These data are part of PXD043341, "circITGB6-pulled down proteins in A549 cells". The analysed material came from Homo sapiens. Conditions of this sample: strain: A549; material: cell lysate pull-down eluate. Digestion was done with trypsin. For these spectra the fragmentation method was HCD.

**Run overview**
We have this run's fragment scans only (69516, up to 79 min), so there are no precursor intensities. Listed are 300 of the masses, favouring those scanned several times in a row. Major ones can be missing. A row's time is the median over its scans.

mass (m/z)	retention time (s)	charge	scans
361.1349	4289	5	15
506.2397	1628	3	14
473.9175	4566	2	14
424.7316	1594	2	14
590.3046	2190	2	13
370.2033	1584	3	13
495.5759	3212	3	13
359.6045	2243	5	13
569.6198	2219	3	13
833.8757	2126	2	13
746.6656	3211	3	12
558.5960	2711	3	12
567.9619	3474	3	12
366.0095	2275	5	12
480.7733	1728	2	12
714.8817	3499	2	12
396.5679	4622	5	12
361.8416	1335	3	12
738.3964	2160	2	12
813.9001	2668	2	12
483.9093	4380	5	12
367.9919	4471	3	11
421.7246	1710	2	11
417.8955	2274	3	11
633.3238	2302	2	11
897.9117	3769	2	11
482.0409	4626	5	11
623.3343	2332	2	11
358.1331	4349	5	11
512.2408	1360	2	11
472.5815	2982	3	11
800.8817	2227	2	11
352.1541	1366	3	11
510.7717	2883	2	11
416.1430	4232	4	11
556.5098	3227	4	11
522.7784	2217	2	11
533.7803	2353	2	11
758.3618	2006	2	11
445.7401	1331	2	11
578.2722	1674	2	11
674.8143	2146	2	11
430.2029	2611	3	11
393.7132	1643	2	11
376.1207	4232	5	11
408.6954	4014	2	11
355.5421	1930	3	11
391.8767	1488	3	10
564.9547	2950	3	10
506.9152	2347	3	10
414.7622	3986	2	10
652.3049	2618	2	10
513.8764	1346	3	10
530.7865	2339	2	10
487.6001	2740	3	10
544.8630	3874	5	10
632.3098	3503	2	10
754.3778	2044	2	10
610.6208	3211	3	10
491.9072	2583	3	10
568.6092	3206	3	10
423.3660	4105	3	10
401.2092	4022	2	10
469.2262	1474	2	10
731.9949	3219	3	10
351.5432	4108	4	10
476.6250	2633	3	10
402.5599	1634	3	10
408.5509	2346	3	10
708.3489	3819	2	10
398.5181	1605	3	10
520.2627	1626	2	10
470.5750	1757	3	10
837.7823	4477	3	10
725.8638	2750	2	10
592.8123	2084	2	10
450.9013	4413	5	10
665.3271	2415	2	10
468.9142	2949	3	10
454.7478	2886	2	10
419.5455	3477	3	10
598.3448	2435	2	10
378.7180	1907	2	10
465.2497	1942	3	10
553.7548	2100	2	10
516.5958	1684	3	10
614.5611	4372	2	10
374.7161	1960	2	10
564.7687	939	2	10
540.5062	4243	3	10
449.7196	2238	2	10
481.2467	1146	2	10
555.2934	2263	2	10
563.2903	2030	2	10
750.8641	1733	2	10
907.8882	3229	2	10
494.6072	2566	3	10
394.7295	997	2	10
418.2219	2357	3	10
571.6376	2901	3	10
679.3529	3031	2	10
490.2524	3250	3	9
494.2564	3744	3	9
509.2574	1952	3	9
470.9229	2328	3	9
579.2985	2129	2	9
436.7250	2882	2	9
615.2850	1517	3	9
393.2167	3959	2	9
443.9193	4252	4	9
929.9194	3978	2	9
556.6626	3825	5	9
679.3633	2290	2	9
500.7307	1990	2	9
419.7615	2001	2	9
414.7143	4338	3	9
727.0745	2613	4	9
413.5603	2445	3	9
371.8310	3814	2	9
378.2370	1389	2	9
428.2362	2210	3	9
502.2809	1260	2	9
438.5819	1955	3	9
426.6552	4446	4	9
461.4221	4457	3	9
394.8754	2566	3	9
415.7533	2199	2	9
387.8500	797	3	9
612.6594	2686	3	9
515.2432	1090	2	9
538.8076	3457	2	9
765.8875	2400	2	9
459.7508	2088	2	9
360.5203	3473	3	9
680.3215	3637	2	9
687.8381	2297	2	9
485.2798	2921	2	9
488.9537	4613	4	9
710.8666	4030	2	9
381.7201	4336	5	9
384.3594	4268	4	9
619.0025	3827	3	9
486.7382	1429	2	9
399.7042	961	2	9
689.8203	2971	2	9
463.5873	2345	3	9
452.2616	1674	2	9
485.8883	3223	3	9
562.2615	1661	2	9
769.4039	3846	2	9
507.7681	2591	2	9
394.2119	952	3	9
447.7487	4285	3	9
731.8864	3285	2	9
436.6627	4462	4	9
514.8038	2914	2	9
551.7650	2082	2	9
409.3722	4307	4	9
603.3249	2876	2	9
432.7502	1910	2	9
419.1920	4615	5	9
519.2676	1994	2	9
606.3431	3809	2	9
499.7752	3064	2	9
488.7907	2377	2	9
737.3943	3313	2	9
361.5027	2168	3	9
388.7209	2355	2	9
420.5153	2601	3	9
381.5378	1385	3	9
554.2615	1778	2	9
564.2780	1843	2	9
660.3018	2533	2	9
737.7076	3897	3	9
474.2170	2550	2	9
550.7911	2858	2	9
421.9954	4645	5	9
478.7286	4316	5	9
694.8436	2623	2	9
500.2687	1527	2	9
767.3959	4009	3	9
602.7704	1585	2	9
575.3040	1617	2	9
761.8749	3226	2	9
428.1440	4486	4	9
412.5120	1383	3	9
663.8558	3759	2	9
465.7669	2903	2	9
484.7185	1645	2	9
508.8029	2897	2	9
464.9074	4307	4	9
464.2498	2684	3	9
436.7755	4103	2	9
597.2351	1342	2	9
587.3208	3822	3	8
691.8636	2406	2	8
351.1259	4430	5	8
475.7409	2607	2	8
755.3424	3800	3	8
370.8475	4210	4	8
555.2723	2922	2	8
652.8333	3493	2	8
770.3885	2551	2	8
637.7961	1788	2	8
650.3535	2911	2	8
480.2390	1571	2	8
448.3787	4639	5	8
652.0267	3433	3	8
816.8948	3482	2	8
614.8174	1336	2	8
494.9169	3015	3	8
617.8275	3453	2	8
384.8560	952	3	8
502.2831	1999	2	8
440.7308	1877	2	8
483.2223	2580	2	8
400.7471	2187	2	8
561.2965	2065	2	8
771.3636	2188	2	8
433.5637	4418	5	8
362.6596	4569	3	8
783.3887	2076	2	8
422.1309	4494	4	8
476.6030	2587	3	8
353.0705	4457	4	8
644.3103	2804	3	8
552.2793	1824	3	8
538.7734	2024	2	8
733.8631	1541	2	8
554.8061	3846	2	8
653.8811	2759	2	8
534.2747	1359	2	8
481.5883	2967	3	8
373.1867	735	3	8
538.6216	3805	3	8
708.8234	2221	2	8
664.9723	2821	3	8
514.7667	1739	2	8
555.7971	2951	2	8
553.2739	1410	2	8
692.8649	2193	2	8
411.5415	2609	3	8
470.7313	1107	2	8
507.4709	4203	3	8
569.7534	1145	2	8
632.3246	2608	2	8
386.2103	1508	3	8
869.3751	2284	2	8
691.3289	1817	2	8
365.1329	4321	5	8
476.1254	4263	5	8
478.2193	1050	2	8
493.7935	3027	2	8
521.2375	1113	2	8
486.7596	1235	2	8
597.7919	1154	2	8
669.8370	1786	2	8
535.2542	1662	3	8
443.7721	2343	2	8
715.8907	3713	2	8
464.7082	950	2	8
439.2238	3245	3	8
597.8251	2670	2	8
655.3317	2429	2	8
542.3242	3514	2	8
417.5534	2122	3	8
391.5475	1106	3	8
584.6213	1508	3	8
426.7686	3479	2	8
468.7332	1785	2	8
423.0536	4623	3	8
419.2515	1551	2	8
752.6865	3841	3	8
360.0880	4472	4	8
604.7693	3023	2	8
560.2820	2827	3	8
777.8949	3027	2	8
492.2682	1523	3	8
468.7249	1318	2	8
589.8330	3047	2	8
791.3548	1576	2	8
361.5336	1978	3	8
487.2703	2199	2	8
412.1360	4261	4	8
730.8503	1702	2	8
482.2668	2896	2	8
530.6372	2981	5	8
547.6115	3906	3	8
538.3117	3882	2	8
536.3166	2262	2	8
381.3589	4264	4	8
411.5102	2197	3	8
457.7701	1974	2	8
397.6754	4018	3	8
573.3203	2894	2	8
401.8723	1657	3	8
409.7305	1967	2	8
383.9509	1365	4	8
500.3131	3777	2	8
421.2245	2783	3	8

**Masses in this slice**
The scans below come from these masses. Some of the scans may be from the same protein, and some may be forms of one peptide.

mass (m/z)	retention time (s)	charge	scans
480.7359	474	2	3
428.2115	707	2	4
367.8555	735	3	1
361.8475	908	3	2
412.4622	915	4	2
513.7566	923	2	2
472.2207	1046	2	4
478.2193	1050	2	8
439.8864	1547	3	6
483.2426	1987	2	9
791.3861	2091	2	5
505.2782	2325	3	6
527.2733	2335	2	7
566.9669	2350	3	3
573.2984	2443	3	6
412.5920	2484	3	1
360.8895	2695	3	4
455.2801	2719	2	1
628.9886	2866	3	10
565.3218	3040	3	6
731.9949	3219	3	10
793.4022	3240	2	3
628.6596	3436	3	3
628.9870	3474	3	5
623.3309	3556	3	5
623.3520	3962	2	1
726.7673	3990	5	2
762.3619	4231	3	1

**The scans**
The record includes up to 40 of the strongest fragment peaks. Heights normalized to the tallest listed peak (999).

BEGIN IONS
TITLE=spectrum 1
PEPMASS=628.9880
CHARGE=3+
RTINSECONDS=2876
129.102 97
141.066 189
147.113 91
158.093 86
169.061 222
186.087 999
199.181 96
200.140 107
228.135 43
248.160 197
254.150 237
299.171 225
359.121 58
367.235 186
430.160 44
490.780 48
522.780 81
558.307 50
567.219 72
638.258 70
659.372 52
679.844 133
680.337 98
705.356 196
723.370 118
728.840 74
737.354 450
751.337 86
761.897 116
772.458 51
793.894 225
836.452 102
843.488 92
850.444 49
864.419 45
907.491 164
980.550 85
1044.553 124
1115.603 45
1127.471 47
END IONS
Peak labels:
* 147.11 = y1 +K
* 248.16 = y2 +T
* 723.37 = y6
* 836.45 = y7 +I
* 907.49 = y8 +A
* 1044.55 = y9 +H
* 522.78 = y9^2
* 1115.60 = y10 +A
* 679.84 = y12^2 +NE
* 737.35 = y13^2 +N(deam)
* 793.89 = y14^2 +L
* 850.44 = y15^2 +L
* 186.09 = b2 +AN
* 299.17 = b3 +L
* 129.10 = y1-H2O
* 659.37 = y6-CH4SO
* 705.36 = y6-H2O
* 772.46 = y7-CH4SO
* 843.49 = y8-CH4SO
* 980.55 = y9-CH4SO
* 490.78 = y9-CH4SO^2
* 728.84 = y13-NH3^2
* 761.90 = y14-CH4SO^2
* 169.06 = b2-NH3
* 158.09 = a2
* 200.14 = internal NL-CO
* 228.14 = internal NL
* 359.12 = internal N(deam)NE
* 430.16 = internal N(deam)NEA
Best hit: ANLLN(deam)NEAHAITM(ox)QVTK (leaning); alternatively ANLLNN(deam)EAHAITM(ox)QVTK (doubtful)
The doubt is over which residue is modified.

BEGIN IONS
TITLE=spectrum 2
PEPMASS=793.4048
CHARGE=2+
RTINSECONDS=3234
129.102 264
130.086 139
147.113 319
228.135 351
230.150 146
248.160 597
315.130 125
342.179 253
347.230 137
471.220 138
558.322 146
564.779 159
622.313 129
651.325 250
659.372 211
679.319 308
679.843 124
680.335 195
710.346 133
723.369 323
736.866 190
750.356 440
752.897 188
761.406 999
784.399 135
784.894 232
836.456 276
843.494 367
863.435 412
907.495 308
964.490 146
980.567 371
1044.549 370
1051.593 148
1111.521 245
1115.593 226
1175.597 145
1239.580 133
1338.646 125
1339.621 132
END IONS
Peak labels:
* 147.11 = y1 +K
* 248.16 = y2 +T
* 347.23 = y3 +V
* 622.31 = y5 +M(ox)Q
* 723.37 = y6 +T
* 836.46 = y7 +I
* 907.50 = y8 +A
* 1044.55 = y9 +H
* 1115.59 = y10 +A
* 679.84 = y12^2 +NE
* 736.87 = y13^2 +N
* 228.14 = b2 +LN
* 342.18 = b3 +N
* 471.22 = b4 +E
* 679.32 = b6 +AH
* 750.36 = b7 +A
* 863.44 = b8 +I
* 964.49 = b9 +T
* 1111.52 = b10 +M(ox)
* 1239.58 = b11 +Q
* 1338.65 = b12 +V
* 129.10 = y1-H2O
* 130.09 = y1-NH3
* 230.15 = y2-H2O
* 558.32 = y5-CH4SO
* 659.37 = y6-CH4SO
* 843.49 = y8-CH4SO
* 1051.59 = y10-CH4SO
* 651.33 = a6
* 761.41 = precursor-CH4SO^2
* 784.40 = precursor-H2O^2
* 784.89 = precursor-NH3^2
* 315.13 = internal NEA
Best hit: LNNEAHAITM(ox)QVTK (confident)

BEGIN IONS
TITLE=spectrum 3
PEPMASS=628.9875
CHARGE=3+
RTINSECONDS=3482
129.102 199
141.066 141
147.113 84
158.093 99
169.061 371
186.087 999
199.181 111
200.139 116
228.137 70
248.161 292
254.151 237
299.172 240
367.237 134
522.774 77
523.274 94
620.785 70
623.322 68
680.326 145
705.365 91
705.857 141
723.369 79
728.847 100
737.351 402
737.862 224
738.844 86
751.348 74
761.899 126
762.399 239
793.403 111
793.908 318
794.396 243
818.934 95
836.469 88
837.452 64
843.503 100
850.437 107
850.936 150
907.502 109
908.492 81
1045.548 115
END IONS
Relative to scan 2, the neutral mass is about 299.15 Da heavier. The peaks in common include scan 2's y1, y2, y6, y7 and y8.
Peak labels:
* 147.11 = y1 +K
* 248.16 = y2 +T
* 723.37 = y6
* 836.47 = y7 +I
* 907.50 = y8 +A
* 522.77 = y9^2 +H
* 680.33 = y12^2 +N(deam)EA
* 737.35 = y13^2 +N
* 793.91 = y14^2 +L
* 850.44 = y15^2 +L
* 186.09 = b2 +AN
* 299.17 = b3 +L
* 129.10 = y1-H2O
* 705.37 = y6-H2O
* 728.85 = y13-NH3^2
* 761.90 = y14-CH4SO^2
* 169.06 = b2-NH3
* 158.09 = a2
* 623.32 = precursor-NH3^3
* 523.27 = y9^2 isotope
* 850.94 = y15^2 isotope
Best hit: ANLLNN(deam)EAHAITM(ox)QVTK (tentative); alternatively ANLLN(deam)NEAHAITM(ox)QVTK (doubtful)
The doubt is over which residue is modified.

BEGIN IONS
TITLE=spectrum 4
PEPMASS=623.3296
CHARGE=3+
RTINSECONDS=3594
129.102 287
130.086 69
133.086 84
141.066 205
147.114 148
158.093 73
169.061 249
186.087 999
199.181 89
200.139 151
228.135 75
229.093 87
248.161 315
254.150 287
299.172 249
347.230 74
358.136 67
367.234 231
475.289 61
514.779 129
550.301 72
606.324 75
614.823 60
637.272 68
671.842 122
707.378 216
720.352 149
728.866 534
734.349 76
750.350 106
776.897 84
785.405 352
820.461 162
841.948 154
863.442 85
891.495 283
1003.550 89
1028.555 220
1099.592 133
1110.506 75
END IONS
Compared with scan 2, this peptide measures about 282.17 Da heavier. Recurring here: scan 2's y1, y2 and y3.
Peak labels:
* 147.11 = y1 +K
* 248.16 = y2 +T
* 347.23 = y3 +V
* 475.29 = y4 +Q
* 606.32 = y5 +M
* 707.38 = y6 +T
* 820.46 = y7 +I
* 891.50 = y8 +A
* 1028.56 = y9 +H
* 514.78 = y9^2
* 1099.59 = y10 +A
* 550.30 = y10^2
* 614.82 = y11^2 +E
* 671.84 = y12^2 +N
* 728.87 = y13^2 +N
* 785.41 = y14^2 +L
* 841.95 = y15^2 +L
* 186.09 = b2 +AN
* 299.17 = b3 +L
* 129.10 = y1-H2O
* 130.09 = y1-NH3
* 720.35 = y13-NH3^2
* 776.90 = y14-NH3^2
* 169.06 = b2-NH3
* 158.09 = a2
* 200.14 = internal NL-CO
* 228.14 = internal NL
* 229.09 = internal NN
* 358.14 = internal NNE
Best hit: ANLLNNEAHAITMQVTK (confident)

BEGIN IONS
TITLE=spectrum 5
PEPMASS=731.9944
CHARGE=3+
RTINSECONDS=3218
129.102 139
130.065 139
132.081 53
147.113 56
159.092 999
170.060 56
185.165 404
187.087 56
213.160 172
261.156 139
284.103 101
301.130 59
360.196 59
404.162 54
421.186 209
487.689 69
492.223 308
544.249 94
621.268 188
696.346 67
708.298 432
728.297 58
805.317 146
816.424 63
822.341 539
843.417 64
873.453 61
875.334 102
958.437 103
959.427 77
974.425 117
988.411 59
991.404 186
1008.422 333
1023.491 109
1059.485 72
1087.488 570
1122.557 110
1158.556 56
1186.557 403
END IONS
Peak labels:
* 147.11 = y1 +K
* 261.16 = y2 +N
* 421.19 = y3 +C(cam)
* 492.22 = y4 +A
* 621.27 = y5 +E
* 708.30 = y6 +S
* 822.34 = y7 +N
* 1008.42 = y8 +W
* 991.40 = y16^2
* 213.16 = b2 +VL
* 360.20 = b3 +M(ox)
* 696.35 = b6 +AQH
* 843.42 = b7 +F
* 958.44 = b8 +D
* 1087.49 = b9 +E
* 544.25 = b9^2
* 1186.56 = b10 +V
* 129.10 = y1-H2O
* 404.16 = y3-NH3
* 805.32 = y7-NH3
* 1023.49 = b9-CH4SO
* 1122.56 = b10-CH4SO
* 185.17 = a2
* 1158.56 = a10
* 301.13 = internal WN
* 159.09 = imm(W)
Best hit: VLM(ox)AQHFDEVWNSEAC(cam)NK (confident)

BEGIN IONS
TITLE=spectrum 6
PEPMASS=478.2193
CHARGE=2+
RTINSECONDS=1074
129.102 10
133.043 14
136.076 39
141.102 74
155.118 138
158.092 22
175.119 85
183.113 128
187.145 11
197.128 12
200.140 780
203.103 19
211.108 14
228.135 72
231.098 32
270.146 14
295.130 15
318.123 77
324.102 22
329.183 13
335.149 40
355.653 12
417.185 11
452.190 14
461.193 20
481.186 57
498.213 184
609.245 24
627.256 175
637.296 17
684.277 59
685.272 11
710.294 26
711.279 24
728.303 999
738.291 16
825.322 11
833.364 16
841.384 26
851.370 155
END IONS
Peak labels:
* 175.12 = y1 +R
* 335.15 = y2 +C(cam)
* 498.21 = y3 +Y
* 627.26 = y4 +E
* 728.30 = y5 +T
* 841.38 = y6 +I
* 228.14 = b2 +NI
* 329.18 = b3 +T
* 158.09 = y1-NH3
* 318.12 = y2-NH3
* 481.19 = y3-NH3
* 609.25 = y4-H2O
* 710.29 = y5-H2O
* 711.28 = y5-NH3
* 355.65 = y5-H2O^2
* 211.11 = b2-NH3
* 200.14 = a2
* 203.10 = internal TE-CO
* 231.10 = internal TE
* 324.10 = internal YC(cam)
* 133.04 = imm(C(cam))
* 136.08 = imm(Y)
Best hit: NITEYC(cam)R (confident)

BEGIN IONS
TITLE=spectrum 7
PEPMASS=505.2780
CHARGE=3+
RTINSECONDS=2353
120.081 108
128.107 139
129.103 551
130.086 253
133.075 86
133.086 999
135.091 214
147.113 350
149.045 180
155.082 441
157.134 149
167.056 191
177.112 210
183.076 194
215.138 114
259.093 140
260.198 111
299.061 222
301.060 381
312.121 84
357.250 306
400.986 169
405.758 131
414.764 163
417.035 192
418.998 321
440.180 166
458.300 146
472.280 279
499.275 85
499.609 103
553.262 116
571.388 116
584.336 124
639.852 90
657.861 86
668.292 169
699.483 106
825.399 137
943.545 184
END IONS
Peak labels:
* 147.11 = y1 +K
* 260.20 = y2 +L
* 357.25 = y3 +P
* 458.30 = y4 +T
* 571.39 = y5 +L
* 699.48 = y6 +K
* 414.76 = y7^2 +E
* 943.55 = y8 +N(deam)
* 472.28 = y8^2
* 657.86 = y11^2 +EEL
* 129.10 = y1-H2O
* 130.09 = y1-NH3
* 405.76 = y7-H2O^2
* 584.34 = y10-H2O^2
* 183.08 = b2-NH3
* 312.12 = b3-NH3
* 440.18 = b4-H2O
* 553.26 = b5-H2O
* 668.29 = b6-H2O
* 499.28 = precursor-H2O^3
* 499.61 = precursor-NH3^3
Best hit: QAEELN(deam)EKLTPLK (confident)

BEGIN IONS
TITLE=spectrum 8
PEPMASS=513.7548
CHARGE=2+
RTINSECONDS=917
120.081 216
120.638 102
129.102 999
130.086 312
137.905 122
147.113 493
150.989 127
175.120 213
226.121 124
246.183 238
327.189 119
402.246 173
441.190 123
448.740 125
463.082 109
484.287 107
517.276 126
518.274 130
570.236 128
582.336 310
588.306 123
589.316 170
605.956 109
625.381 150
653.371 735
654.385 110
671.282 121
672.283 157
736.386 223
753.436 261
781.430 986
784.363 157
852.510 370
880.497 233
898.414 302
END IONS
Peak labels:
* 175.12 = y1 +R
* 441.19 = y3 +YC
* 570.24 = y4 +E
* 671.28 = y5 +T
* 784.36 = y6 +I
* 898.41 = y7 +N
* 226.12 = b2-NH3
Best hit: KNITEYCR (fairly confident)

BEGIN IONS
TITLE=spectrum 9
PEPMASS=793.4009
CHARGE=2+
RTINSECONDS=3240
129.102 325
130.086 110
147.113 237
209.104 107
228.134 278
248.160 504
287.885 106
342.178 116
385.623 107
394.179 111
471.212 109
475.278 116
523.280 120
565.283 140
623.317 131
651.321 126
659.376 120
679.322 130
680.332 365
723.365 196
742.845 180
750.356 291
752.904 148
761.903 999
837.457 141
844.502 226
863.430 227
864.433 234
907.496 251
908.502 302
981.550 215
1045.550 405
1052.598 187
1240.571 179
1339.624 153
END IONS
Same precursor as scan 2 and at about the same time. The peaks in common include that scan's b4, b6, b7, b8, y1, y2, y6 and y8.
Peak labels:
* 147.11 = y1 +K
* 248.16 = y2 +T
* 475.28 = y4 +QV
* 723.37 = y6 +TM(ox)
* 907.50 = y8 +AI
* 228.13 = b2 +LN
* 342.18 = b3 +N
* 471.21 = b4 +E
* 679.32 = b6 +AH
* 750.36 = b7 +A
* 863.43 = b8 +I
* 129.10 = y1-H2O
* 130.09 = y1-NH3
* 659.38 = y6-CH4SO
* 651.32 = a6
* 864.43 = b8 isotope
Best hit: LNNEAHAITM(ox)QVTK (confident)

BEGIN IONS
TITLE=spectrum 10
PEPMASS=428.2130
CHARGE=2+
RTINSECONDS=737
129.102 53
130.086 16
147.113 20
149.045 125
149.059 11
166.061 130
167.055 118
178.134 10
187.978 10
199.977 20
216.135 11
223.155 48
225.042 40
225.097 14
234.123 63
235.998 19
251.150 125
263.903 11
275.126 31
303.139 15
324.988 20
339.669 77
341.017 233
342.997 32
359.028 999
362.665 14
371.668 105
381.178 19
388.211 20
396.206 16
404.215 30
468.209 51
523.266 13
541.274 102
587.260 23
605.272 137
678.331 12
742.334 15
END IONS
Peak labels:
* 147.11 = y1 +K
* 381.18 = y3 +M(ox)S
* 468.21 = y4 +S
* 605.27 = y5 +H
* 303.14 = y5^2
* 742.33 = y6 +H
* 371.67 = y6^2
* 251.15 = b2 +IH
* 388.21 = b3 +H
* 129.10 = y1-H2O
* 130.09 = y1-NH3
* 216.14 = y2-H2O
* 404.22 = y4-CH4SO
* 541.27 = y5-CH4SO
* 587.26 = y5-H2O
* 678.33 = y6-CH4SO
* 339.67 = y6-CH4SO^2
* 362.67 = y6-H2O^2
* 223.16 = a2
Best hit: IHHSM(ox)SK (confident)

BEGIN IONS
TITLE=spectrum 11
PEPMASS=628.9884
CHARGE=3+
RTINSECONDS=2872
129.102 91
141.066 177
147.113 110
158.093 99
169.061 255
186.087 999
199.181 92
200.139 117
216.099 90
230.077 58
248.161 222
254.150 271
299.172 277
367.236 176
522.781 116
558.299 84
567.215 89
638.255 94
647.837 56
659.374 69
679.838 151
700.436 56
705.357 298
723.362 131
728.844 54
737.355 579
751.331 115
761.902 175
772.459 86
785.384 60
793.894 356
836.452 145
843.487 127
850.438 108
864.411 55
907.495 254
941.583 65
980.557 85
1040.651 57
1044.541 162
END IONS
Relative to scan 4, this peptide measures about 16.98 Da heavier. Recurring here: that scan's b2, b3, y1 and y2. Shifted by that mass, divided by the ion's charge: scan 4's y13^2 to 737.36, y14^2 to 793.89, y15^2 to 850.44.
Peak labels:
* 147.11 = y1 +K
* 248.16 = y2 +T
* 723.36 = y6
* 836.45 = y7 +I
* 907.50 = y8 +A
* 1044.54 = y9 +H
* 522.78 = y9^2
* 558.30 = y10^2 +A
* 679.84 = y12^2 +NE
* 737.36 = y13^2 +N(deam)
* 793.89 = y14^2 +L
* 850.44 = y15^2 +L
* 186.09 = b2 +AN
* 299.17 = b3 +L
* 129.10 = y1-H2O
* 659.37 = y6-CH4SO
* 705.36 = y6-H2O
* 772.46 = y7-CH4SO
* 980.56 = y9-CH4SO
* 647.84 = y12-CH4SO^2
* 728.84 = y13-NH3^2
* 761.90 = y14-CH4SO^2
* 785.38 = y14-NH3^2
* 169.06 = b2-NH3
* 158.09 = a2
* 230.08 = internal N(deam)N
Best hit: ANLLN(deam)NEAHAITM(ox)QVTK (fairly confident); alternatively ANLLNN(deam)EAHAITM(ox)QVTK (doubtful)
The doubt is over which residue is modified.

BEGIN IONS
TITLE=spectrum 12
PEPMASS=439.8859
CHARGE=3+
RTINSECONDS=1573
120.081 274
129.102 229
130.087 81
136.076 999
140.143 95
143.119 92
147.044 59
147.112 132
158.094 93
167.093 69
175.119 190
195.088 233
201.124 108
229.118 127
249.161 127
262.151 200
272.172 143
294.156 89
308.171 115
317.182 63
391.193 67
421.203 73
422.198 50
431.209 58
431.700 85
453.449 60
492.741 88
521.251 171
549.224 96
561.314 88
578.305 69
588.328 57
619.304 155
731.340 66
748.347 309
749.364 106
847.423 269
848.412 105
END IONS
Peak labels:
* 175.12 = y1 +R
* 262.15 = y2 +S
* 391.19 = y3 +E
* 619.30 = y5 +VE
* 748.35 = y6 +E
* 492.74 = y8^2 +HV
* 521.25 = y9^2 +G
* 158.09 = y1-NH3
* 249.16 = a2
* 167.09 = internal GH-CO
* 195.09 = internal GH
* 201.12 = internal VE-CO
* 229.12 = internal VE
* 294.16 = internal GHV
* 308.17 = internal LGH
* 136.08 = imm(Y)
Best hit: YLGHVEVEESR (confident)

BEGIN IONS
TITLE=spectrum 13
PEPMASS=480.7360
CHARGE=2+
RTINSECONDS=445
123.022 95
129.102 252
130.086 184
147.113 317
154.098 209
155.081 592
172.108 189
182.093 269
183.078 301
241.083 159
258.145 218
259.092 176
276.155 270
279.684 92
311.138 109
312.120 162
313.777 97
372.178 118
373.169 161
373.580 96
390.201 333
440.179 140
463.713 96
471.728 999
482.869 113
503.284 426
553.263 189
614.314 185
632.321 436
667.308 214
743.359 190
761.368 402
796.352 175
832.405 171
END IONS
Peak labels:
* 147.11 = y1 +K
* 276.16 = y2 +E
* 390.20 = y3 +N
* 503.28 = y4 +L
* 632.32 = y5 +E
* 761.37 = y6 +E
* 832.41 = y7 +A
* 129.10 = y1-H2O
* 130.09 = y1-NH3
* 258.15 = y2-H2O
* 373.17 = y3-NH3
* 614.31 = y5-H2O
* 743.36 = y6-H2O
* 372.18 = y6-H2O^2
* 182.09 = b2-H2O
* 183.08 = b2-NH3
* 311.14 = b3-H2O
* 312.12 = b3-NH3
* 440.18 = b4-H2O
* 553.26 = b5-H2O
* 667.31 = b6-H2O
* 796.35 = b7-H2O
* 172.11 = a2
* 471.73 = precursor-H2O^2
* 241.08 = internal EE-H2O
* 259.09 = internal EE
Best hit: QAEELNEK (confident)

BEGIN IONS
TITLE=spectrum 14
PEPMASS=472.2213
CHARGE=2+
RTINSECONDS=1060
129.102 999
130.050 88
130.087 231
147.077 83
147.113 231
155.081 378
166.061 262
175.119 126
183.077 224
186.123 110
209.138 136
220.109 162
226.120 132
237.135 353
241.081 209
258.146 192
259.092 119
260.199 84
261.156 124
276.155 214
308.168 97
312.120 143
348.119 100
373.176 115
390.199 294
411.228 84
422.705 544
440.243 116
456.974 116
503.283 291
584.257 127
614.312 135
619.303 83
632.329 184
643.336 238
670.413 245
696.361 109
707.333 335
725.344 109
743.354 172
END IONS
Relative to scan 13, the neutral mass is about 17.03 Da lighter. The peaks in common include scan 13's y1, y2, y3, y4 and y5.
Peak labels:
* 147.11 = y1 +K
* 276.16 = y2 +E
* 390.20 = y3 +N
* 503.28 = y4 +L
* 632.33 = y5 +E
* 183.08 = b2 +(pyro)-QA
* 312.12 = b3 +E
* 129.10 = y1-H2O
* 130.09 = y1-NH3
* 258.15 = y2-H2O
* 373.18 = y3-NH3
* 614.31 = y5-H2O
* 743.35 = y6-H2O
* 155.08 = a2
Best hit: (pyro)-QAEELNEK (confident)

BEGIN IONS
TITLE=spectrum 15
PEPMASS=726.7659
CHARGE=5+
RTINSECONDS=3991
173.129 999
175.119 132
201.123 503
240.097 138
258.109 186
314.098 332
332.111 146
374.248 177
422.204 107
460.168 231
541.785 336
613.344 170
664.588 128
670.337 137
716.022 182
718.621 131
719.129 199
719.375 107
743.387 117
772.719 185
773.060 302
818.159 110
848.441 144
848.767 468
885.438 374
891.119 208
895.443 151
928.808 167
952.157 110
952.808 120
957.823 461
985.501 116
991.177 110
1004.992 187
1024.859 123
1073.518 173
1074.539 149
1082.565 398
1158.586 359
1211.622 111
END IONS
Peak labels:
* 175.12 = y1 +R
* 613.34 = y5
* 985.50 = y8 +EDK
* 1082.57 = y9 +P
* 541.79 = y9^2
* 1211.62 = y10 +E
* 1004.99 = y18^2
* 670.34 = y18^3
* 1073.52 = y19^2 +H
* 716.02 = y19^3
* 1158.59 = y21^2 +GI
* 772.72 = y21^3
* 848.44 = y23^3 +NL
* 891.12 = y24^3 +Q
* 928.81 = y25^3 +L
* 957.82 = y26^3 +S
* 332.11 = b3 +DSE
* 460.17 = b4 +Q
* 314.10 = b3-H2O
* 173.13 = internal VT-CO
* 201.12 = internal VT
* 240.10 = internal EQ-H2O
* 258.11 = internal EQ
* 773.06 = y21^3 isotope
Best hit: DSEQVTVSLQNLGIHAGAYHANLEPEDKTTVHR (fairly confident)

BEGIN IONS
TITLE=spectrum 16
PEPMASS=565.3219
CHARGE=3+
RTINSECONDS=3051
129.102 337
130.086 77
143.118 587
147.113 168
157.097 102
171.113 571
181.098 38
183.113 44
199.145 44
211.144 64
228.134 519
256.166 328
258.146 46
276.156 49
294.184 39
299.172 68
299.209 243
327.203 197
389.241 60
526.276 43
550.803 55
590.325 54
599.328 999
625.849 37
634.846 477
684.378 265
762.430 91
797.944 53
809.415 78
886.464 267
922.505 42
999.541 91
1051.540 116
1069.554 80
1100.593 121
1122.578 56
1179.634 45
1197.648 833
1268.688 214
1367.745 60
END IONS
Peak labels:
* 147.11 = y1 +K
* 276.16 = y2 +E
* 389.24 = y3 +L
* 886.46 = y7
* 999.54 = y8 +L
* 1100.59 = y9 +T
* 550.80 = y9^2
* 1197.65 = y10 +P
* 599.33 = y10^2
* 1268.69 = y11 +A
* 634.85 = y11^2
* 1367.75 = y12 +V
* 684.38 = y12^2
* 762.43 = y14^2 +GV
* 797.94 = y15^2 +A
* 171.11 = b2 +VA
* 228.13 = b3 +G
* 327.20 = b4 +V
* 129.10 = y1-H2O
* 130.09 = y1-NH3
* 258.15 = y2-H2O
* 1179.63 = y10-H2O
* 590.33 = y10-H2O^2
* 143.12 = a2
* 299.21 = a4
* 157.10 = internal GV
* 199.15 = internal VV
* 211.14 = internal LP
* 256.17 = internal GVV
Best hit: VAGVVAPTLPREDLEK (confident)

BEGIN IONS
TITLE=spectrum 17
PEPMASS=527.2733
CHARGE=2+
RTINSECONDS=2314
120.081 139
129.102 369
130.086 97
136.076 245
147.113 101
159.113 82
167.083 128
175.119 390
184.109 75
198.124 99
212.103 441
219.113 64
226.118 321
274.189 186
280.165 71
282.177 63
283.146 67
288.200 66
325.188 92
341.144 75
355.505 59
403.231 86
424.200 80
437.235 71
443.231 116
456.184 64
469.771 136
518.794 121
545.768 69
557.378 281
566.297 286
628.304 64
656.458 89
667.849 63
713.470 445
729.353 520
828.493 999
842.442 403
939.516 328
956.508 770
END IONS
Peak labels:
* 175.12 = y1 +R
* 274.19 = y2 +V
* 403.23 = y3 +E
* 566.30 = y4 +Y
* 729.35 = y5 +Y
* 842.44 = y6 +L
* 212.10 = b2 +PN
* 325.19 = b3 +L
* 184.11 = a2
* 136.08 = imm(Y)
Best hit: PNLYYEVR (confident)

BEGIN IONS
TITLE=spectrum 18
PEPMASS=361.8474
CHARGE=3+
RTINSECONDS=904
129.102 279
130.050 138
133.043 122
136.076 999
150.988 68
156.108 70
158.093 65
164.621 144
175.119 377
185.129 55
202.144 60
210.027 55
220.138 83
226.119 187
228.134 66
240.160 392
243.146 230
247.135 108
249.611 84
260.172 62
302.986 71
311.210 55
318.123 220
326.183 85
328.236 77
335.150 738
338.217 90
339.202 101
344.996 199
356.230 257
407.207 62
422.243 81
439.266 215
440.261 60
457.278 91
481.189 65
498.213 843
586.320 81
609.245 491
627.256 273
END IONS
Relative to scan 8, this peptide measures about 57.03 Da heavier. Shared peaks include scan 8's y1. Shifted by that mass: scan 8's y3 to 498.21, y4 to 627.26.
Peak labels:
* 175.12 = y1 +R
* 335.15 = y2 +C(cam)
* 498.21 = y3 +Y
* 249.61 = y3^2
* 627.26 = y4 +E
* 243.15 = b2 +KN
* 356.23 = b3 +I
* 457.28 = b4 +T
* 586.32 = b5 +E
* 158.09 = y1-NH3
* 318.12 = y2-NH3
* 481.19 = y3-NH3
* 609.25 = y4-H2O
* 226.12 = b2-NH3
* 338.22 = b3-H2O
* 339.20 = b3-NH3
* 439.27 = b4-H2O
* 220.14 = b4-H2O^2
* 328.24 = a3
* 228.13 = internal NI
* 133.04 = imm(C(cam))
* 136.08 = imm(Y)
Best hit: KNITEYC(cam)R (confident)

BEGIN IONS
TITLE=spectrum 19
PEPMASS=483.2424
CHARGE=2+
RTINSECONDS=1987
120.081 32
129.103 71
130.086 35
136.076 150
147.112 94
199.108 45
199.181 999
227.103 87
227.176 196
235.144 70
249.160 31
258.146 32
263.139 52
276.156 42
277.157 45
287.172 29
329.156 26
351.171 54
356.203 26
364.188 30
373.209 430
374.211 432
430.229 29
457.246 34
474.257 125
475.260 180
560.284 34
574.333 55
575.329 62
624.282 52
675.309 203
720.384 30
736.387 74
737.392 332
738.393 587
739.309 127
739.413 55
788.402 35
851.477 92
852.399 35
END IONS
Peak labels:
* 147.11 = y1 +K
* 351.17 = y3 +M(ox)G
* 624.28 = y5 +SW
* 739.31 = y6 +D
* 852.40 = y7 +I
* 227.18 = b2 +LI
* 129.10 = y1-H2O
* 130.09 = y1-NH3
* 287.17 = y3-CH4SO
* 560.28 = y5-CH4SO
* 675.31 = y6-CH4SO
* 199.18 = a2
Best hit: LIDSWM(ox)GK (confident)

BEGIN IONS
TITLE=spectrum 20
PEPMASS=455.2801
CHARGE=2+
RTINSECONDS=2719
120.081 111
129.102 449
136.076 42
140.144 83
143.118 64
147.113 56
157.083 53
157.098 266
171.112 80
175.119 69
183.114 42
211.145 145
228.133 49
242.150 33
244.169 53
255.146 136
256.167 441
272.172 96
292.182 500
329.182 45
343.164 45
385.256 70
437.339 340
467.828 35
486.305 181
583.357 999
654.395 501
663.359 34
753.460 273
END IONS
Peak labels:
* 175.12 = y1 +R
* 272.17 = y2 +P
* 385.26 = y3 +L
* 486.31 = y4 +T
* 583.36 = y5 +P
* 292.18 = y5^2
* 654.40 = y6 +A
* 753.46 = y7 +V
* 157.10 = b2 +GV
* 256.17 = b3 +V
* 255.15 = y2-NH3
* 129.10 = a2
* 143.12 = internal VA-CO
* 171.11 = internal VA
* 211.15 = internal LP
Best hit: GVVAPTLPR (confident)

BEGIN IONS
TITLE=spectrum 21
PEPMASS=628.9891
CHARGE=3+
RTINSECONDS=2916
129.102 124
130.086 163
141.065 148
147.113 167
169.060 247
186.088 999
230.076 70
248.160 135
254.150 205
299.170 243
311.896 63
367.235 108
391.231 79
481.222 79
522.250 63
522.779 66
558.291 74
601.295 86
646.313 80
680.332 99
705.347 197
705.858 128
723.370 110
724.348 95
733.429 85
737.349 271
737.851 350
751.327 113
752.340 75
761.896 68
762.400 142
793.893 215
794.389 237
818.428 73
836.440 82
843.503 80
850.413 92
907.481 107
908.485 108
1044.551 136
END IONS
Same precursor as scan 11. A modification may sit on another residue here, which would move the fragments between the two sites. Recurring here: scan 11's y2, y6, y8, y9, y9^2, y10^2, y13^2 and y14^2.
Peak labels:
* 147.11 = y1 +K
* 248.16 = y2 +T
* 723.37 = y6
* 907.48 = y8 +AI
* 1044.55 = y9 +H
* 522.78 = y9^2
* 558.29 = y10^2 +A
* 680.33 = y12^2 +N(deam)E
* 737.35 = y13^2 +N
* 793.89 = y14^2 +L
* 186.09 = b2 +AN
* 299.17 = b3 +L
* 129.10 = y1-H2O
* 130.09 = y1-NH3
* 761.90 = y14-CH4SO^2
* 169.06 = b2-NH3
* 481.22 = b9-NH3^2
* 230.08 = internal NN(deam)
* 737.85 = y13^2 isotope
* 794.39 = y14^2 isotope
* 908.49 = y8 isotope
Best hit: ANLLNN(deam)EAHAITM(ox)QVTK (fairly confident); alternatively ANLLN(deam)NEAHAITM(ox)QVTK (doubtful)
The doubt is over which residue is modified.

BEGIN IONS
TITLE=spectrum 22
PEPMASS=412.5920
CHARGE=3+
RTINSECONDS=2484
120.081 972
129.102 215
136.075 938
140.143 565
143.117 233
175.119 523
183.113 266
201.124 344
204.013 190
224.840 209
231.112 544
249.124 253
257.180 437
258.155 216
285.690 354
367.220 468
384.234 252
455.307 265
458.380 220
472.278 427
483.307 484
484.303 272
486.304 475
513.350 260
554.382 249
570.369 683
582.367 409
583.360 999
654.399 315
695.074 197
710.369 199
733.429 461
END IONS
Against scan 20, the neutral mass is about 326.21 Da heavier. Shared peaks include that scan's y1, y4, y5 and y6. Shifted by that mass: that scan's b2 to 483.31 (b5 here), b3 to 582.37 (b6 here).
Peak labels:
* 175.12 = y1 +R
* 486.30 = y4 +TLP
* 583.36 = y5 +P
* 654.40 = y6 +A
* 384.23 = b4
* 483.31 = b5 +V
* 582.37 = b6 +V
* 120.08 = b2-NH3^2
* 733.43 = b8-NH3
* 367.22 = b8-NH3^2
* 455.31 = a5
* 554.38 = a6
Best hit: RVAGVVAPTLPR (confident)

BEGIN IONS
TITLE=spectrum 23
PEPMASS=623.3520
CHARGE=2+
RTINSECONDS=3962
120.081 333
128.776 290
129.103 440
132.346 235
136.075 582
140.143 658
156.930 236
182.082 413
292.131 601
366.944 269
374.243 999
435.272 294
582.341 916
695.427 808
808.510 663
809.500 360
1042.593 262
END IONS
Peak labels:
* 182.08 = y1 +Y
* 435.27 = b4
* 582.34 = b5 +F
* 695.43 = b6 +L
* 808.51 = b7 +I
* 292.13 = y2-H2O
* 374.24 = internal FLI
* 120.08 = imm(F)
* 136.08 = imm(Y)
Best hit: IIAHFLIQQY (confident)

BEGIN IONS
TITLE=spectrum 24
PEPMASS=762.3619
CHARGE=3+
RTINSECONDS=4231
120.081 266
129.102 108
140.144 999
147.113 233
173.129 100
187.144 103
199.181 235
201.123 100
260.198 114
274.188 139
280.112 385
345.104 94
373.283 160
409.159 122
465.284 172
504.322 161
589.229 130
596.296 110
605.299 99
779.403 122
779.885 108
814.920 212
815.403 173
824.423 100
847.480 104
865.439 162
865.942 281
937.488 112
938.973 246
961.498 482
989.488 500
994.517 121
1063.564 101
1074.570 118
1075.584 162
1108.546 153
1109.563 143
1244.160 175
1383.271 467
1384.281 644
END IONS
Peak labels:
* 274.19 = y2 +VR
* 779.40 = y12^2
* 814.92 = y13^2 +A
* 865.44 = y14^2 +T
* 938.97 = y15^2 +F
* 989.49 = y16^2 +T
* 409.16 = b3 +C(cam)FT
* 824.42 = y6-H2O
* 280.11 = a2
* 120.08 = imm(F)
* 865.94 = y14^2 isotope
Best hit: C(cam)FTFTASFNRPNLYYEVR (fairly confident)
Probably mixed in: IITHPNFNGNTLDNDIMLIK/3 at m/z 761.73, with y1 147.11, y2 260.20, y3 373.28, b4 465.28, y4 504.32, b8 937.49, y8 961.50, b9 994.52

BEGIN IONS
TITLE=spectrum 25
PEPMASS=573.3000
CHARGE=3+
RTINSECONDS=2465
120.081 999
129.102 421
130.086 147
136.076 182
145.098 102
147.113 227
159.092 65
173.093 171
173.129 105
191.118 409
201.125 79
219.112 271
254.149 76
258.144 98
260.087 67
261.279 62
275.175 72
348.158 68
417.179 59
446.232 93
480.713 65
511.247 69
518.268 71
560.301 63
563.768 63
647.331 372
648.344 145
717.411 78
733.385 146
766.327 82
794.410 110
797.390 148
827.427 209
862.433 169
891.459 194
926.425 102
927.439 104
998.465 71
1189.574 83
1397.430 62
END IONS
Peak labels:
* 147.11 = y1 +K
* 275.18 = y2 +Q
* 560.30 = y5 +GDL
* 647.33 = y6 +S
* 794.41 = y7 +F
* 891.46 = y8 +P
* 446.23 = y8^2
* 1189.57 = y11 +PSN
* 173.09 = b2 +AT
* 827.43 = b8
* 129.10 = y1-H2O
* 130.09 = y1-NH3
* 258.14 = y2-NH3
* 254.15 = b3-H2O
* 145.10 = a2
* 173.13 = internal TV-CO
* 201.13 = internal TV
* 260.09 = internal SGD
* 120.08 = imm(F)
Best hit: ATVEKPSNPFSGDLQK (confident)

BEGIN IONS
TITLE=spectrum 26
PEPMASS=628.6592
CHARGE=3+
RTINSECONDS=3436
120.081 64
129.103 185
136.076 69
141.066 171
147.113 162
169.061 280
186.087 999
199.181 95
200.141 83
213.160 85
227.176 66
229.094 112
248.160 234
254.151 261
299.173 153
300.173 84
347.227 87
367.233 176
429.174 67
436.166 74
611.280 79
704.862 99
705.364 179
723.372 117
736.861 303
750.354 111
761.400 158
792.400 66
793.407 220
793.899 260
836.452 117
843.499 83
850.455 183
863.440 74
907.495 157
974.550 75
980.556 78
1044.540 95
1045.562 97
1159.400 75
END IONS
Against scan 11, the neutral mass is about 0.99 Da lighter. The peaks in common include that scan's b2, b3, y1, y2, y6, y7, y8 and y9. Moved by the same mass, divided by the ion's charge: scan 11's y13^2 to 736.86, y14^2 to 793.41.
Peak labels:
* 147.11 = y1 +K
* 248.16 = y2 +T
* 347.23 = y3 +V
* 723.37 = y6 +TM(ox)Q
* 836.45 = y7 +I
* 907.50 = y8 +A
* 1044.54 = y9 +H
* 736.86 = y13^2
* 793.41 = y14^2 +L
* 186.09 = b2 +AN
* 299.17 = b3 +L
* 129.10 = y1-H2O
* 705.36 = y6-H2O
* 843.50 = y8-CH4SO
* 980.56 = y9-CH4SO
* 704.86 = y13-CH4SO^2
* 761.40 = y14-CH4SO^2
* 169.06 = b2-NH3
* 199.18 = internal LL-CO
* 227.18 = internal LL
* 229.09 = internal NN
* 429.17 = internal NNEA
Best hit: ANLLNNEAHAITM(ox)QVTK (confident)

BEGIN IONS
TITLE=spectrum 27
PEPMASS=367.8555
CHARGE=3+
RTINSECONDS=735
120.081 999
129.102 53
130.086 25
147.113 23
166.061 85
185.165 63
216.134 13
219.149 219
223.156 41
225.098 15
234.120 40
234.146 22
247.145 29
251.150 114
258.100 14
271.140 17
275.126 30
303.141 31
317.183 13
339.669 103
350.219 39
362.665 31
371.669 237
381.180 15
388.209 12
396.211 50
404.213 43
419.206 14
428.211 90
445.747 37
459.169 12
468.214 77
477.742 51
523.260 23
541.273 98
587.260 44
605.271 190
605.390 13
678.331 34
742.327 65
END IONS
Compared with scan 10, the neutral mass is about 246.13 Da heavier. Recurring here: that scan's y1, y3, y4, y5, y5^2, y6 and y6^2.
Peak labels:
* 147.11 = y1 +K
* 234.15 = y2 +S
* 381.18 = y3 +M(ox)
* 468.21 = y4 +S
* 605.27 = y5 +H
* 303.14 = y5^2
* 742.33 = y6 +H
* 371.67 = y6^2
* 428.21 = y7^2 +I
* 477.74 = y8^2 +V
* 247.15 = b2 +FV
* 129.10 = y1-H2O
* 130.09 = y1-NH3
* 216.13 = y2-H2O
* 317.18 = y3-CH4SO
* 404.21 = y4-CH4SO
* 541.27 = y5-CH4SO
* 587.26 = y5-H2O
* 271.14 = y5-CH4SO^2
* 678.33 = y6-CH4SO
* 339.67 = y6-CH4SO^2
* 362.67 = y6-H2O^2
* 396.21 = y7-CH4SO^2
* 419.21 = y7-H2O^2
* 445.75 = y8-CH4SO^2
* 219.15 = a2
* 223.16 = internal IH-CO
* 225.10 = internal HS
* 251.15 = internal IH
* 275.13 = internal HH
* 350.22 = internal VIH
* 388.21 = internal IHH
* 459.17 = internal HSM(ox)S
* 120.08 = imm(F)
Best hit: FVIHHSM(ox)SK (confident)

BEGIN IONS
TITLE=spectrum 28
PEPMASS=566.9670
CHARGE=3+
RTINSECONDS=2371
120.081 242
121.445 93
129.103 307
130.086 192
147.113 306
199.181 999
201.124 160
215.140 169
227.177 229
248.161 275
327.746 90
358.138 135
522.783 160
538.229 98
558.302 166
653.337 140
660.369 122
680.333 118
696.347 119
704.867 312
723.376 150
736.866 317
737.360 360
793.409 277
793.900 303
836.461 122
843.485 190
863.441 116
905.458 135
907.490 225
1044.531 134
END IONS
Against scan 2, the neutral mass is about 113.08 Da heavier. Shared peaks include scan 2's y1, y2, y6, y7, y8 and y13^2. Shifted by that mass: that scan's b7 to 863.44 (b8 here).
Peak labels:
* 147.11 = y1 +K
* 248.16 = y2 +T
* 723.38 = y6
* 836.46 = y7 +I
* 907.49 = y8 +A
* 522.78 = y9^2 +H
* 558.30 = y10^2 +A
* 736.87 = y13^2 +NNE
* 793.41 = y14^2 +L
* 227.18 = b2 +LL
* 863.44 = b8
* 129.10 = y1-H2O
* 130.09 = y1-NH3
* 704.87 = y13-CH4SO^2
* 199.18 = a2
* 201.12 = internal VT
* 215.14 = internal IT
* 358.14 = internal NNE
Best hit: LLNNEAHAITM(ox)QVTK (confident)

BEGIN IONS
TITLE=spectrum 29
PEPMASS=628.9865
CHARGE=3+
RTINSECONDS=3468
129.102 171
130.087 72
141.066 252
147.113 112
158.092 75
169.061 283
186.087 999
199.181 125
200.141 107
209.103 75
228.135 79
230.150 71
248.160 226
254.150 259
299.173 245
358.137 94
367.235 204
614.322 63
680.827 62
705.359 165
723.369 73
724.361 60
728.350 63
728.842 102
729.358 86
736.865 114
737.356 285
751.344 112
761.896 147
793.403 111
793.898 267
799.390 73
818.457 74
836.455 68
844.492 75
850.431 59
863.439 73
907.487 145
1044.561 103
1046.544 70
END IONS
Peak labels:
* 147.11 = y1 +K
* 248.16 = y2 +T
* 723.37 = y6
* 836.46 = y7 +I
* 907.49 = y8 +A
* 1044.56 = y9 +H
* 737.36 = y13^2
* 793.90 = y14^2 +L
* 850.43 = y15^2 +L
* 186.09 = b2 +AN
* 299.17 = b3 +L
* 129.10 = y1-H2O
* 130.09 = y1-NH3
* 230.15 = y2-H2O
* 705.36 = y6-H2O
* 818.46 = y7-H2O
* 728.35 = y13-H2O^2
* 728.84 = y13-NH3^2
* 761.90 = y14-CH4SO^2
* 169.06 = b2-NH3
* 158.09 = a2
* 200.14 = internal NL-CO
* 209.10 = internal AH
* 228.14 = internal NL
Best hit: ANLLNN(deam)EAHAITM(ox)QVTK (tentative); alternatively ANLLN(deam)NEAHAITM(ox)QVTK (tentative)
The doubt is over which residue is modified.

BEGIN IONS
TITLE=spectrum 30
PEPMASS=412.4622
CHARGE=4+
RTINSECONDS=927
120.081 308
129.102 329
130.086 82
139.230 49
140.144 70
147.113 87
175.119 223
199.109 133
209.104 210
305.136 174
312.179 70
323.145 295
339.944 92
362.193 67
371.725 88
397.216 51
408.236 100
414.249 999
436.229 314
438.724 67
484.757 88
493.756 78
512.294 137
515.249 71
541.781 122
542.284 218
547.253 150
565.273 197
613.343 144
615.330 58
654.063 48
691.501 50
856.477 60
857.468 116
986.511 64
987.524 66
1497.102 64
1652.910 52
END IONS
Compared with scan 15, the neutral mass is about 1982.97 Da lighter. Recurring here: that scan's y1, y5 and y9^2.
Peak labels:
* 175.12 = y1 +R
* 312.18 = y2 +H
* 512.29 = y4 +TV
* 613.34 = y5 +T
* 856.48 = y7 +DK
* 541.78 = y9^2 +PE
* 209.10 = b2 +HA
* 323.15 = b3 +N
* 436.23 = b4 +L
* 565.27 = b5 +E
* 305.14 = b3-H2O
* 408.24 = a4
Best hit: HANLEPEDKTTVHR (confident)

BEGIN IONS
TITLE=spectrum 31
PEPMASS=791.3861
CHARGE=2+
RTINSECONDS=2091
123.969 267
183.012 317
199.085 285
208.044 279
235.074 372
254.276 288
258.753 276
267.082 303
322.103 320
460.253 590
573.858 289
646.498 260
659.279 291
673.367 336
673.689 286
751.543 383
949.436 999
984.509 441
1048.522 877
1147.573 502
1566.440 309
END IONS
Peak labels:
* 460.25 = y4
* 673.37 = y6 +NV
* 949.44 = y8 +M(ox)E
* 1048.52 = y9 +V
* 1147.57 = y10 +V
* 984.51 = y9-CH4SO
Best hit: ISSM(ox)VVM(ox)ENVGQQK (fairly confident)

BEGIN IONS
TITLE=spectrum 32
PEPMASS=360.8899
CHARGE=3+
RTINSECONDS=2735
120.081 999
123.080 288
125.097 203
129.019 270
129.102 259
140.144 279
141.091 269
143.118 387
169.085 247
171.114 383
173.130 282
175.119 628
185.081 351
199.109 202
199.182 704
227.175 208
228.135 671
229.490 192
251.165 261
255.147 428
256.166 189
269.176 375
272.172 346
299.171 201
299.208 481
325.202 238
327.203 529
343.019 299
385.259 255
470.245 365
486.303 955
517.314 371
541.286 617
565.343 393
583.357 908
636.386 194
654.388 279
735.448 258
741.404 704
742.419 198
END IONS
Peak labels:
* 175.12 = y1 +R
* 272.17 = y2 +P
* 385.26 = y3 +L
* 486.30 = y4 +T
* 583.36 = y5 +P
* 654.39 = y6 +A
* 171.11 = b2 +VA
* 228.14 = b3 +G
* 327.20 = b4 +V
* 255.15 = y2-NH3
* 565.34 = y5-H2O
* 636.39 = y6-H2O
* 735.45 = y7-H2O
* 143.12 = a2
* 299.21 = a4
* 199.11 = internal PT
* 256.17 = internal GVV
Best hit: VAGVVAPTLPR with an M+1 precursor (confident)

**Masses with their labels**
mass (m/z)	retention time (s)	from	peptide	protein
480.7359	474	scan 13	QAEELNEK	RECQL
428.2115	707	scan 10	IHHSM(ox)SK	RECQL
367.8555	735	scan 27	FVIHHSM(ox)SK	RECQL
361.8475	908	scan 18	KNITEYC(cam)R	RECQL
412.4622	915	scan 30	HANLEPEDKTTVHR	RECQL
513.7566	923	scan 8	KNITEYCR	RECQL
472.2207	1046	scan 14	(pyro)-QAEELNEK	RECQL
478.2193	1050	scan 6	NITEYC(cam)R	RECQL
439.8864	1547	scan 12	YLGHVEVEESR	NUMBL
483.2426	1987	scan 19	LIDSWM(ox)GK	RECQL
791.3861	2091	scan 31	ISSM(ox)VVM(ox)ENVGQQK	RECQL
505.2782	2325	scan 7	QAEELN(deam)EKLTPLK	RECQL
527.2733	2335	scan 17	PNLYYEVR	RECQL
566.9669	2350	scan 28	LLNNEAHAITM(ox)QVTK	RECQL
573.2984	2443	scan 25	ATVEKPSNPFSGDLQK	NUMBL
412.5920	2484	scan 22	RVAGVVAPTLPR	RECQL
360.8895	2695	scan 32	VAGVVAPTLPR with an M+1 precursor	RECQL
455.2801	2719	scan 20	GVVAPTLPR	RECQL
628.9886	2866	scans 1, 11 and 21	ANLLN(deam)NEAHAITM(ox)QVTK (site uncertain)	RECQL
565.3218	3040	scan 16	VAGVVAPTLPREDLEK	RECQL
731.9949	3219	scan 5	VLM(ox)AQHFDEVWNSEAC(cam)NK	RECQL
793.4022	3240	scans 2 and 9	LNNEAHAITM(ox)QVTK	RECQL
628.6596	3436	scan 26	ANLLNNEAHAITM(ox)QVTK	RECQL
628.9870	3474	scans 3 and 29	ANLLNN(deam)EAHAITM(ox)QVTK (uncertain)	RECQL, if the peptide is right
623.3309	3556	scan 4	ANLLNNEAHAITMQVTK	RECQL
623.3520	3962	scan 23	IIAHFLIQQY	RECQL
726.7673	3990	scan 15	DSEQVTVSLQNLGIHAGAYHANLEPEDKTTVHR	RECQL
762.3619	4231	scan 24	C(cam)FTFTASFNRPNLYYEVR	RECQL

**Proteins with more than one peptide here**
- Scans 1, 2, 4, 5, 6, 7, 8, 9, 10, 11, 13, 14, 15, 16, 17, 18, 19, 20, 21, 22, 23, 24, 26, 27, 28, 29, 30, 31 and 32: 21 peptides of ATP-dependent DNA helicase Q1 (RECQL, P46063). These scans cover residues 274-291, 326-358, 385-393, 426-439, 456-473, 487-494, 502-522, 528-554 and 576-592 of its 649 residues. Scan 3 may belong here too.
- Scans 12 and 25: 2 peptides of Numb-like protein (NUMBL, Q9Y6R0). These scans cover residues 84-94 and 588-603 of its 609 residues.